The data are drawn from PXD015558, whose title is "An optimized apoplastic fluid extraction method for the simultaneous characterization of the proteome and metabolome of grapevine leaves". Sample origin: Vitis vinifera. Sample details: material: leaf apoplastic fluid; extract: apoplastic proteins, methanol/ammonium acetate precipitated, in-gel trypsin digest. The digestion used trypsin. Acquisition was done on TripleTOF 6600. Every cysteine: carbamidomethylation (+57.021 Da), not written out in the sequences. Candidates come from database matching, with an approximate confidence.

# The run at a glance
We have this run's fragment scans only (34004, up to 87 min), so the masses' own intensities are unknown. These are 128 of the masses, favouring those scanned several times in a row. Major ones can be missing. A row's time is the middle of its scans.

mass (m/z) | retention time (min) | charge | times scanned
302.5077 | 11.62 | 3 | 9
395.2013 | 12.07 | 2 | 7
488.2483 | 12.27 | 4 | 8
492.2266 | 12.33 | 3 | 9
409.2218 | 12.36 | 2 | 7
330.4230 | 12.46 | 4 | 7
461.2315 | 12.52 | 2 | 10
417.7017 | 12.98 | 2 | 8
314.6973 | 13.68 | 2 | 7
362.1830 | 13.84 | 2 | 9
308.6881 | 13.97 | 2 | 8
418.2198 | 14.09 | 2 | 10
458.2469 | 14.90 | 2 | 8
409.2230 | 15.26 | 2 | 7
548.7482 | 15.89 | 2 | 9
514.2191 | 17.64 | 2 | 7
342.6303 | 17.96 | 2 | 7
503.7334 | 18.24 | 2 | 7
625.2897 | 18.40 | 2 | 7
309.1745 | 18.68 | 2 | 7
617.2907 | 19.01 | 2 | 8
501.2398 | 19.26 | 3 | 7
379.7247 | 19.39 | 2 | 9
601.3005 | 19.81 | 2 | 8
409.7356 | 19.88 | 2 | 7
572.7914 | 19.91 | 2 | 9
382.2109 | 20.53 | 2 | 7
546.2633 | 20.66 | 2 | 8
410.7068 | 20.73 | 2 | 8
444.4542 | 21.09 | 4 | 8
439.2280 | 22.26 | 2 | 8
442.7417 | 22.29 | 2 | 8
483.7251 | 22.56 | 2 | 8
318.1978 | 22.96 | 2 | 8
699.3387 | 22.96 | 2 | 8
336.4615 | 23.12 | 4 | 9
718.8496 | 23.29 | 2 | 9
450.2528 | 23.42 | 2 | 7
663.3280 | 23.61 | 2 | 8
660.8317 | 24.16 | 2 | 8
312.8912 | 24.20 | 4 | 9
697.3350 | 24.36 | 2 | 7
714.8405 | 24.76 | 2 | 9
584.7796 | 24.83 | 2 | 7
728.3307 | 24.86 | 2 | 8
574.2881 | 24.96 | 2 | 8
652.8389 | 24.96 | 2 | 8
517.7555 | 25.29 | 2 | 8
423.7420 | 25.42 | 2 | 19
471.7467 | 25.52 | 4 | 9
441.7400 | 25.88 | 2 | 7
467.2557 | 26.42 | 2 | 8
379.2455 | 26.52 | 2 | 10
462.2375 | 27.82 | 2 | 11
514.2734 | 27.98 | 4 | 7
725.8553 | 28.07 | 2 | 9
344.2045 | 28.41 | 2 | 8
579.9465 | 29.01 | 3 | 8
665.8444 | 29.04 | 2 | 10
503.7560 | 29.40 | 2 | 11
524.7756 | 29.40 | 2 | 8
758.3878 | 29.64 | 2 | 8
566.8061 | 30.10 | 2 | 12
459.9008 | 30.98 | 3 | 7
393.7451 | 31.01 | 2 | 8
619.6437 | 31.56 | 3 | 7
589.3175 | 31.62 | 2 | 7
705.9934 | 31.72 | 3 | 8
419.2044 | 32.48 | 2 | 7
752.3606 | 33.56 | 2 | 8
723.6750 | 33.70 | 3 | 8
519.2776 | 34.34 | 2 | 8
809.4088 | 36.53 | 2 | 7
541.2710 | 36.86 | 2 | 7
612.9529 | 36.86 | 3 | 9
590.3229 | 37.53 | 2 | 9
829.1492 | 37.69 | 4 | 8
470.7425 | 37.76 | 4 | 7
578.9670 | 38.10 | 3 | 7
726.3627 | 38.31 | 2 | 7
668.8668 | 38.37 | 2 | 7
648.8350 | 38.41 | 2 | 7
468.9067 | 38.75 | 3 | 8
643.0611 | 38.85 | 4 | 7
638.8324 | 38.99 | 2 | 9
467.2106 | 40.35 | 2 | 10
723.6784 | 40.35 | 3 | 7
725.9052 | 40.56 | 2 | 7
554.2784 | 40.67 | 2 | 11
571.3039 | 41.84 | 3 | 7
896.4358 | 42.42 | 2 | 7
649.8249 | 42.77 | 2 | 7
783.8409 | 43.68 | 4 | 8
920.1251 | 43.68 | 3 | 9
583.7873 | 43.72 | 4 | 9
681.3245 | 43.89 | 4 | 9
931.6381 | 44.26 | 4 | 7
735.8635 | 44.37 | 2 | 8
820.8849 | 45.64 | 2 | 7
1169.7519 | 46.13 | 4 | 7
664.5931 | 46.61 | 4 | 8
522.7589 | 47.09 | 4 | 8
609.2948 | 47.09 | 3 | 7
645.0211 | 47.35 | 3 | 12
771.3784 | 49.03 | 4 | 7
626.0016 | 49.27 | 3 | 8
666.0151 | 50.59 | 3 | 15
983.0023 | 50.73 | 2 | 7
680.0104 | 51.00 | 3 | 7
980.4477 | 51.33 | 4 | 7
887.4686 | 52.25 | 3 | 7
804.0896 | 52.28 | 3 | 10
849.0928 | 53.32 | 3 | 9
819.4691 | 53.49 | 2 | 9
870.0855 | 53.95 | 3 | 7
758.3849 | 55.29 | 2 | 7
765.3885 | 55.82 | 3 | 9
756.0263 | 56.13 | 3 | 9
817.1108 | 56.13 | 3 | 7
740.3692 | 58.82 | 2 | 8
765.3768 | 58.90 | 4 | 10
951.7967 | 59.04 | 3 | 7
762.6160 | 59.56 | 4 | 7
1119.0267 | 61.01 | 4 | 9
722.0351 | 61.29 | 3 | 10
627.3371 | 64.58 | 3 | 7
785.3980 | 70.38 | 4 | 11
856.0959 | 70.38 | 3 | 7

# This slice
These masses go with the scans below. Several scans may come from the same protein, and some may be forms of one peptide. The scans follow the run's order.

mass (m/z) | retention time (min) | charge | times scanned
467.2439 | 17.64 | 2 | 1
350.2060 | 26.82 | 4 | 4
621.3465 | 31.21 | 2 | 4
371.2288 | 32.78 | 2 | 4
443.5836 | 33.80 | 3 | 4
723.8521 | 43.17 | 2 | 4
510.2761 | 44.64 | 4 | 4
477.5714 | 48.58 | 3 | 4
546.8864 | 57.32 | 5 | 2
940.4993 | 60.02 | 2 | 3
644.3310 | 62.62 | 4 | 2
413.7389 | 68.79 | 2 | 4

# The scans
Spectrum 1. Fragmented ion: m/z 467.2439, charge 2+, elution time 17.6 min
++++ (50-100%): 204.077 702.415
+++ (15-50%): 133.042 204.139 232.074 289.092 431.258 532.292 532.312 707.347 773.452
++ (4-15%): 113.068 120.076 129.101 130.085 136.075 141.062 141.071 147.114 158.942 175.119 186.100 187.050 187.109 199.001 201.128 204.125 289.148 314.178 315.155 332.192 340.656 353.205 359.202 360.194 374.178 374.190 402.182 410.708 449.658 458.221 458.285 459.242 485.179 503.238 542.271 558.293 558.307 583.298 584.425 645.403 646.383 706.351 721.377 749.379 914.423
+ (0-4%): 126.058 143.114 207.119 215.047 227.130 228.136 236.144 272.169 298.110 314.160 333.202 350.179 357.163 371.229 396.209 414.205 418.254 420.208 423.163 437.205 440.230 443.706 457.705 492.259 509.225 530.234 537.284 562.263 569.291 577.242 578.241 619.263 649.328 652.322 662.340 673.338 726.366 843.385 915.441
ID: CAGLTVQGK
Est. probability: 99%
Next best: none
Protein: Alpha-mannosidase (VitviT2T_025595, A0ABY9DJC9)
Fragment assignments:
  129.101 y1-H2O
  130.085 y1-NH3
  133.042 a1
  147.114 y1
  187.109 y2-NH3
  201.128 int TV
  204.077 a2
  204.139 y2
  228.136 int VQ
  232.074 b2
  289.092 b3
  314.178 y3-H2O
  315.155 y3-NH3
  332.192 y3
  371.229 int GLTV
  374.190 a4
  402.182 b4
  431.258 y4
  458.221 parent-H2O++
  503.238 b5
  532.312 y5
  645.403 y6
  702.415 y7
  773.452 y8
Apparently also in the isolation window: GAAHM(+15.99)VPYAQPSR [z=3] - y1 175.119, y3 359.202, y5 558.307, b8 843.385, b9 914.423

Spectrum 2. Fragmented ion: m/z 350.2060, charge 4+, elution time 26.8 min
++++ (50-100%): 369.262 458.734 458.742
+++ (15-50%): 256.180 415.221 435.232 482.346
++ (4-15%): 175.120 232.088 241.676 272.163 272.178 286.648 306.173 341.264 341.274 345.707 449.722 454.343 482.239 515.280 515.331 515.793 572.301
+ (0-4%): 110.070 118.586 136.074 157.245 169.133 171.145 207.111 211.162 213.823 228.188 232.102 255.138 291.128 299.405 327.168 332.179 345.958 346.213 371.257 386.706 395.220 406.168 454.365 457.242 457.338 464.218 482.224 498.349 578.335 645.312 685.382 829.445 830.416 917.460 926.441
ID: RVLISGSIHYPR
Est. probability: 99%
Next best: none
Protein: Beta-galactosidase (VIT_06s0004g03020, D7SKW9)
Fragment assignments:
  110.070 imm H
  136.074 imm Y
  175.120 y1
  228.188 a2
  241.676 b4++
  255.138 y2-NH3
  256.180 b2
  272.178 y2
  286.648 y4++
  341.264 a3
  345.707 parent-H2O++++
  345.958 parent-NH3++++
  346.213 parent-NH3++++ 13C
  369.262 b3
  386.706 y6++
  415.221 y7++
  435.232 y3
  449.722 y8-H2O++
  458.734 y8++
  482.346 b4
  515.280 y9++
  572.301 y4
  685.382 y5
  829.445 y7

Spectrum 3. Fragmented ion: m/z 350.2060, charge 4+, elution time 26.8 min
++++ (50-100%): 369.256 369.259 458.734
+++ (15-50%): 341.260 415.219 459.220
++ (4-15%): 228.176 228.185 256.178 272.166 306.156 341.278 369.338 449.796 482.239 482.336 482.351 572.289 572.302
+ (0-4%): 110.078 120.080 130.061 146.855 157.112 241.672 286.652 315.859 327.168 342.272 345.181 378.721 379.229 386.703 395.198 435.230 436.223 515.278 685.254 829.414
The same precursor as scan 2 and at about the same time. The peaks in common include that scan's b4++, y3, y4, y4++, y6++, y7++, y8++ and y9++.
ID: RVLISGSIHYPR
Est. probability: 99%
Next best: none
Protein: Beta-galactosidase (VIT_06s0004g03020, D7SKW9)
Fragment assignments:
  120.080 b2-NH3++
  228.185 a2
  241.672 b4++
  256.178 b2
  272.166 y2
  286.652 y4++
  306.156 y8+++
  341.260 a3
  369.259 b3
  386.703 y6++
  395.198 int GSIH
  415.219 y7++
  435.230 y3
  458.734 y8++
  482.351 b4
  515.278 y9++
  572.289 y4
  829.414 y7

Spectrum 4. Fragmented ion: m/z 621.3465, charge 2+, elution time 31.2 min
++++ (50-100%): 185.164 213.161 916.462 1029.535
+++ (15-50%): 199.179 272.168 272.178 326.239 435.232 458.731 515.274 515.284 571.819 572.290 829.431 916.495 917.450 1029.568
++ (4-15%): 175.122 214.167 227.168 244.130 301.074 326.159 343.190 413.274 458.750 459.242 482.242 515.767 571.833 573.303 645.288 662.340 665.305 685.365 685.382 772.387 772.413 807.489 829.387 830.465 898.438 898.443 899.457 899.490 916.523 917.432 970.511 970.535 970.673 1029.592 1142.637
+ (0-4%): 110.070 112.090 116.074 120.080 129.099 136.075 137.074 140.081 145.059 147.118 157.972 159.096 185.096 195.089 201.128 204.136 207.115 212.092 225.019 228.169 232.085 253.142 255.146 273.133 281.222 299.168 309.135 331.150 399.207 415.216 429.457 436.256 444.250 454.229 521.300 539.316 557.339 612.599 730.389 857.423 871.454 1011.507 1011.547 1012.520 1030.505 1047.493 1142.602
Compared with scan 2, this peptide measures about 156.12 Da lighter. The peaks in common include that scan's y1, y3, y4, y5, y7, y7++, y8++ and y9++.
ID: VLISGSIHYPR
Est. probability: 90%
Next best: none
Protein: Beta-galactosidase (VIT_06s0004g03020, D7SKW9)
Fragment assignments:
  110.070 imm H
  136.075 imm Y
  145.059 int SG
  175.122 y1
  185.164 a2
  213.161 b2
  214.167 b2 13C
  255.146 y2-NH3
  272.168 y2
  326.239 b3
  343.190 y5++
  413.274 b4
  415.216 y7++
  435.232 y3
  458.731 y8++
  515.274 y9++
  515.767 y9++ 13C
  539.316 b6-H2O
  557.339 b6
  571.819 y10++
  572.290 y4
  573.303 y4 13C
  685.382 y5
  772.413 y6
  807.489 b8
  829.431 y7
  898.443 y8-H2O
  899.457 y8-NH3
  916.462 y8
  970.535 b9
  1011.547 y9-H2O
  1012.520 y9-NH3
  1029.535 y9
  1142.637 y10

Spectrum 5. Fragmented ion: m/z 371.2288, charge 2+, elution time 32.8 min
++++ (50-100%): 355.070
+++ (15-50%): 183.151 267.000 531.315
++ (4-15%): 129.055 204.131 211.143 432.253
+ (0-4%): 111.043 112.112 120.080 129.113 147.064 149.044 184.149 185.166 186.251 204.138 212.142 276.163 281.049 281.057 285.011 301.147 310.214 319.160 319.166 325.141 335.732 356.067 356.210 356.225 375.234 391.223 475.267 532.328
ID: (+26.02)-ALVIDGK
Est. probability: 85%
Next best: something unlisted, probability 15%
Protein: Beta-galactosidase (VIT_06s0004g03020, D7SKW9)
Fragment assignments:
  183.151 a2
  204.131 y2
  211.143 b2
  301.147 y3-H2O
  310.214 b3
  319.160 y3
  432.253 y4
  531.315 y5

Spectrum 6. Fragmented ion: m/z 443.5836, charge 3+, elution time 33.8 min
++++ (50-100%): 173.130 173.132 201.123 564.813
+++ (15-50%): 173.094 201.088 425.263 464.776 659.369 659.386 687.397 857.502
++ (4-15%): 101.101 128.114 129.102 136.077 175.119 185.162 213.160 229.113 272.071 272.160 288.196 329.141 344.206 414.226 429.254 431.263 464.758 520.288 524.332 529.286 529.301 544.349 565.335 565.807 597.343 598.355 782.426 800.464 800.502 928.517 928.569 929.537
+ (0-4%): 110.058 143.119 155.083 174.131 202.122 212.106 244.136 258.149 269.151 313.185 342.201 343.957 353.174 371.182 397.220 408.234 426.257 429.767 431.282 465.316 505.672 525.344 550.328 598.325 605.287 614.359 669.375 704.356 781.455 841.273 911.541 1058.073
ID: TVAEAGLYVHLR
Est. probability: 99%
Next best: none
Protein: Beta-galactosidase (VIT_06s0004g03020, D7SKW9)
Fragment assignments:
  136.077 imm Y
  173.094 int AE-CO
  173.130 a2
  174.131 a2 13C
  175.119 y1
  201.088 int AE
  201.123 b2
  272.160 b3
  288.196 y2
  329.141 int AEAG
  344.206 y5++
  408.234 y3-NH3
  425.263 y3
  429.254 y7++
  464.776 y8++
  520.288 y9-H2O++
  524.332 y4
  525.344 y4 13C
  529.286 y9++
  564.813 y10++
  614.359 y11++
  687.397 y5
  800.464 y6
  857.502 y7
  928.517 y8

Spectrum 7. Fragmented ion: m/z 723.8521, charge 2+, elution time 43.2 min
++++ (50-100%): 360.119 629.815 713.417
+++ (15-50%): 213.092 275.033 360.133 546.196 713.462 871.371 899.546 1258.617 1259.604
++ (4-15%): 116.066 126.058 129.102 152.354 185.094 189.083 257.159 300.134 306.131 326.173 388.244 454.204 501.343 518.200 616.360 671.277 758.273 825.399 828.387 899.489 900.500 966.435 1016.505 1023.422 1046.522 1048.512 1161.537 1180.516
ID: STPDM(+15.99)WPDLIQK
Est. probability: 99%
Next best: none
Protein: Beta-galactosidase (VIT_06s0004g03020, D7SKW9)
Fragment assignments:
  129.102 y1-H2O
  189.083 b2
  257.159 y2-H2O
  326.173 int PDL
  360.119 int PDM(+15.99)
  388.244 y3
  501.343 y4
  546.196 int PDM(+15.99)W
  616.360 y5
  629.815 y10++
  713.417 y6
  758.273 int PDM(+15.99)WPD
  899.489 y7
  900.500 y7 13C
  1046.522 y8
  1161.537 y9
  1258.617 y10
  1259.604 y10 13C

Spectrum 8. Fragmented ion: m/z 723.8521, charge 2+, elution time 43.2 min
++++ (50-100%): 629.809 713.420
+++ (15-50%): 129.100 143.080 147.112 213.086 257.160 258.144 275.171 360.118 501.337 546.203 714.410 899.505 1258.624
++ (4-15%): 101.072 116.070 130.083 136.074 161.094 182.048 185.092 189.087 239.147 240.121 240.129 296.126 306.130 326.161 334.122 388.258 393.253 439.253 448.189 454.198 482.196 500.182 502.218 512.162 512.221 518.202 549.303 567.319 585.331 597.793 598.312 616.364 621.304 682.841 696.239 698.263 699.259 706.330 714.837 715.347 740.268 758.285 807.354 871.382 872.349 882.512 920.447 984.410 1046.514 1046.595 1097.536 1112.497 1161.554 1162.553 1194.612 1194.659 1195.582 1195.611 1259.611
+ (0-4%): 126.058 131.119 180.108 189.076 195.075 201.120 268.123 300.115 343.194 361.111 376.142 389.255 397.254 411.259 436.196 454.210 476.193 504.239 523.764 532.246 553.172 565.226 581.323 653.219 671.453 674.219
Same precursor as scan 7 and at about the same time. Shared peaks include scan 7's y4, y5, y6, y7, y8, y9, y10 and y10++.
ID: STPDM(+15.99)WPDLIQK
Est. probability: 99%
Next best: none
Protein: Beta-galactosidase (VIT_06s0004g03020, D7SKW9)
Fragment assignments:
  101.072 imm Q
  129.100 y1-H2O
  130.083 y1-NH3
  147.112 y1
  161.094 a2
  185.092 int PD-CO
  189.087 b2
  213.086 int PD
  257.160 y2-H2O
  258.144 a3
  268.123 b3-H2O
  275.171 y2
  306.130 int M(+15.99)W-CO
  334.122 int M(+15.99)W
  360.118 int PDM(+15.99)
  388.258 y3
  389.255 y3 13C
  439.253 int PDLI
  501.337 y4
  523.764 y8++
  546.203 int PDM(+15.99)W
  567.319 int PDLIQ
  616.364 y5
  621.304 y10-NH3++
  629.809 y10++
  713.420 y6
  714.837 parent-H2O++
  715.347 parent-NH3++
  758.285 int PDM(+15.99)WPD
  899.505 y7
  1046.514 y8
  1161.554 y9
  1162.553 y9 13C
  1194.612 y10-CH4SO
  1195.611 y10-CH4SO 13C
  1258.624 y10
  1259.611 y10 13C

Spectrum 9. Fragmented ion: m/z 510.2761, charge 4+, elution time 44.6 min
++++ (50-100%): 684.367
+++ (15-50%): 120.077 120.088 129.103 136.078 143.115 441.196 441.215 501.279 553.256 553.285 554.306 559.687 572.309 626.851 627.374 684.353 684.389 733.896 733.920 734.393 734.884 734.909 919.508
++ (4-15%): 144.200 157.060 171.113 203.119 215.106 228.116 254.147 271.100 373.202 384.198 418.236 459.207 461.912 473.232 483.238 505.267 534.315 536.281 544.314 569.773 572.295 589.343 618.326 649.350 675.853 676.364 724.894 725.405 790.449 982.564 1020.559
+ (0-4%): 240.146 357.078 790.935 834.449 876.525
ID: AVGGSSIVDGQLELMLHRR
Est. probability: 85%
Next best: something unlisted, probability 15%
Protein: Alpha-mannosidase (VitviT2T_025595, A0ABY9DJC9)
Fragment assignments:
  143.115 a2
  171.113 b2
  418.236 y10+++
  441.215 b6-H2O
  459.207 b6
  534.315 y8++
  544.314 a7
  554.306 b7-H2O
  572.309 b7
  589.343 y9-H2O++
  618.326 y10-NH3++
  626.851 y10++
  675.853 y11-NH3++
  676.364 y11-NH3++ 13C
  684.367 y11++
  724.894 y12-H2O++
  725.405 y12-NH3++
  733.896 y12++
  734.393 y12++ 13C
  734.884 y12++ 13C2
  790.449 y13++

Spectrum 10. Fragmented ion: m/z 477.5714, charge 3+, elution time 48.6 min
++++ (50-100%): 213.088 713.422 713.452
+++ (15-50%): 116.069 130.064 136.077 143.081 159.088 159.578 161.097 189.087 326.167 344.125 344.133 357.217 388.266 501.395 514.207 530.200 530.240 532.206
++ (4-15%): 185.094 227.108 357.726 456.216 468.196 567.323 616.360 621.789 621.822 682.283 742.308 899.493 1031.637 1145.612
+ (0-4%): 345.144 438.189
Against scan 7, this peptide measures about 16.00 Da lighter. Shared peaks include scan 7's b2, y5, y6 and y7. Moved by the same mass, divided by the ion's charge: that scan's y10++ to 621.822.
ID: STPDMWPDLIQK
Est. probability: 99%
Next best: none
Protein: Beta-galactosidase (VIT_06s0004g03020, D7SKW9)
Fragment assignments:
  161.097 a2
  189.087 b2
  326.167 int PDL
  344.125 int PDM
  357.217 y6++
  388.266 y3
  514.207 b5-H2O
  532.206 b5
  567.323 int PDLIQ
  616.360 y5
  621.822 y10++
  713.422 y6
  899.493 y7
  1145.612 y9

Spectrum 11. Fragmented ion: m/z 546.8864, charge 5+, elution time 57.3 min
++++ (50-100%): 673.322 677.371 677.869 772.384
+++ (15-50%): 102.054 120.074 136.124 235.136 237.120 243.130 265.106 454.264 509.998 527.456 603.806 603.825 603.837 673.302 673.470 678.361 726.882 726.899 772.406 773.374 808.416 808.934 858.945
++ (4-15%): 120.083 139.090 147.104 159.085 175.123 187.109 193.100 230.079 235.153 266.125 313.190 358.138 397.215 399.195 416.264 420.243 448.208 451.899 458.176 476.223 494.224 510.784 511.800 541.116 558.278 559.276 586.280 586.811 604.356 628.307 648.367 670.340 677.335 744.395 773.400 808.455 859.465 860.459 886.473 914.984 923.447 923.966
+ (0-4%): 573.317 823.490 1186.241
ID: SKDGGLDVIETYVFWNLHEPVRR
Est. probability: 99%
Next best: none
Protein: Beta-galactosidase (VIT_06s0004g03020, D7SKW9)
Fragment assignments:
  102.054 imm E
  120.083 imm F
  175.123 y1
  230.079 int DGG
  397.215 y6++
  451.899 y10+++
  494.224 int NLHE
  510.784 y8++
  558.278 b6
  603.825 y9++
  673.322 b7
  677.371 y10++
  677.869 y10++ 13C
  678.361 y10++ 13C2
  726.899 y11++
  772.384 b8
  773.400 b8 13C
  808.416 y12++
  858.945 y13++
  914.984 y14-NH3++
  923.447 y14++

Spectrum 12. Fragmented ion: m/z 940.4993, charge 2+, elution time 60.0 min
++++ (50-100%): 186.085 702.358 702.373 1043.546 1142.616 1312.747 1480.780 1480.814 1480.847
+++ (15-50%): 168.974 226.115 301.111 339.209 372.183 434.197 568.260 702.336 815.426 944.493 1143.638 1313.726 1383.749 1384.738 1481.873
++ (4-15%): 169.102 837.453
ID: GGAVDPAGLVVELGPMEIR
Est. probability: 99%
Next best: none
Protein: Alpha-mannosidase (VitviT2T_025595, A0ABY9DJC9)
Fragment assignments:
  186.085 b3
  226.115 int PAG
  568.260 b7
  702.358 y6
  815.426 y7
  837.453 b10
  944.493 y8
  1043.546 y9
  1142.616 y10
  1143.638 y10 13C
  1312.747 y12
  1383.749 y13
  1384.738 y13 13C
  1480.814 y14

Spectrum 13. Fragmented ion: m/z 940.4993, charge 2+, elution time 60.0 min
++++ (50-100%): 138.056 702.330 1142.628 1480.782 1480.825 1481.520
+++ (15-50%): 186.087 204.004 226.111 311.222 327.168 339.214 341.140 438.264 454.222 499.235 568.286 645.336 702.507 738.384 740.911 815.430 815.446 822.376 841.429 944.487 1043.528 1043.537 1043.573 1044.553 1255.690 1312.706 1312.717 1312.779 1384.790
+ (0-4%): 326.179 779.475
The same precursor as scan 12 and at about the same time. Recurring here: scan 12's b3, y8, y10 and y14.
ID: GGAVDPAGLVVELGPMEIR
Est. probability: 99%
Next best: none
Protein: Alpha-mannosidase (VitviT2T_025595, A0ABY9DJC9)
Fragment assignments:
  186.087 b3
  341.140 int DPAG
  568.286 b7
  645.336 y5
  738.384 b9
  740.911 y14++
  815.446 y7
  944.487 y8
  1043.573 y9
  1142.628 y10
  1255.690 y11
  1312.717 y12
  1480.825 y14

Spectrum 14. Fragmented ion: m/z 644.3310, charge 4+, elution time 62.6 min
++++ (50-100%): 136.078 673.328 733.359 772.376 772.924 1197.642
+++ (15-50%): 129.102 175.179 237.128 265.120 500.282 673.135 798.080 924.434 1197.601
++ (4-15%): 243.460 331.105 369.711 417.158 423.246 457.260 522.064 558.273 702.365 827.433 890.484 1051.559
Compared with scan 11, this peptide measures about 156.10 Da lighter. Shared peaks include scan 11's b6, b7 and b8.
ID: SKDGGLDVIETYVFWNLHEPVR
Est. probability: 60%
Next best: something unlisted, probability 40%
Protein: Beta-galactosidase (VIT_06s0004g03020, D7SKW9), if the peptide is right
Fragment assignments:
  136.078 imm Y
  500.282 y4
  558.273 b6
  673.328 b7
  772.376 b8
  1197.601 y9

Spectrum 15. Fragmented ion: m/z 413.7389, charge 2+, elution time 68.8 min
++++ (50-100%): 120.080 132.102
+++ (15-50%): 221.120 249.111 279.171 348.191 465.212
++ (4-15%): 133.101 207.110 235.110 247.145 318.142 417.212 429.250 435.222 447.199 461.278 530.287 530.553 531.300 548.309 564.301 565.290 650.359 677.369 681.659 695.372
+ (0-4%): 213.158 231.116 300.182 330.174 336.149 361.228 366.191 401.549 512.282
ID: TFVISFL
Est. probability: 99%
Next best: none
Protein: Alpha-mannosidase (VitviT2T_025595, A0ABY9DJC9)
Fragment assignments:
  120.080 imm F
  132.102 y1
  207.110 int SF-CO
  213.158 int VI
  231.116 b2-H2O
  235.110 int SF
  247.145 int FV
  279.171 y2
  330.174 b3-H2O
  348.191 b3
  461.278 b4
  530.287 b5-H2O
  548.309 b5
  677.369 b6-H2O
  695.372 b6

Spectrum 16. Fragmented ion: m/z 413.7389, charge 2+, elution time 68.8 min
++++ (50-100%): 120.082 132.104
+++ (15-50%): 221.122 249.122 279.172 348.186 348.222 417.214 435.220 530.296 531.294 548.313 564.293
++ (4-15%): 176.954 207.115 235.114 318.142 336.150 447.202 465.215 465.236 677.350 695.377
Same precursor as scan 15 and at about the same time. Recurring here: scan 15's b3, b5, b6, y1 and y2.
ID: TFVISFL
Est. probability: 98%
Next best: none
Protein: Alpha-mannosidase (VitviT2T_025595, A0ABY9DJC9)
Fragment assignments:
  120.082 imm F
  132.104 y1
  221.122 a2
  249.122 b2
  279.172 y2
  348.186 b3
  530.296 b5-H2O
  548.313 b5
  677.350 b6-H2O
  695.377 b6

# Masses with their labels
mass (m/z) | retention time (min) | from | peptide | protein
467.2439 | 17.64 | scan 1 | CAGLTVQGK | Alpha-mannosidase (A0ABY9DJC9)
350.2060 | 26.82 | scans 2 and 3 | RVLISGSIHYPR | Beta-galactosidase (D7SKW9)
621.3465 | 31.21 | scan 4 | VLISGSIHYPR | Beta-galactosidase (D7SKW9)
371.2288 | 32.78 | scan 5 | (+26.02)-ALVIDGK | Beta-galactosidase (D7SKW9)
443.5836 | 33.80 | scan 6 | TVAEAGLYVHLR | Beta-galactosidase (D7SKW9)
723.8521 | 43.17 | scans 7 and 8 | STPDM(+15.99)WPDLIQK | Beta-galactosidase (D7SKW9)
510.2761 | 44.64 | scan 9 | AVGGSSIVDGQLELMLHRR | Alpha-mannosidase (A0ABY9DJC9)
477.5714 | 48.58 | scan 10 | STPDMWPDLIQK | Beta-galactosidase (D7SKW9)
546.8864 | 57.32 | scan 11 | SKDGGLDVIETYVFWNLHEPVRR | Beta-galactosidase (D7SKW9)
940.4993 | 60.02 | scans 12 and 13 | GGAVDPAGLVVELGPMEIR | Alpha-mannosidase (A0ABY9DJC9)
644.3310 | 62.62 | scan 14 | SKDGGLDVIETYVFWNLHEPVR (uncertain) | Beta-galactosidase (D7SKW9), if the peptide is right
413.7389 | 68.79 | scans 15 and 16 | TFVISFL | Alpha-mannosidase (A0ABY9DJC9)

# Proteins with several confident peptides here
- Scans 1, 9, 12, 13, 15 and 16: 4 peptides of Alpha-mannosidase (VitviT2T_025595, A0ABY9DJC9). These scans cover residues 792-810, 833-841 and 984-1009 of its 1009 residues.
- Scans 2, 3, 4, 5, 6, 7, 8, 10 and 11: 6 peptides of Beta-galactosidase (VIT_06s0004g03020, D7SKW9). These scans cover residues 32-38, 40-86 and 102-113 of its 846 residues. Scan 14 may belong here too.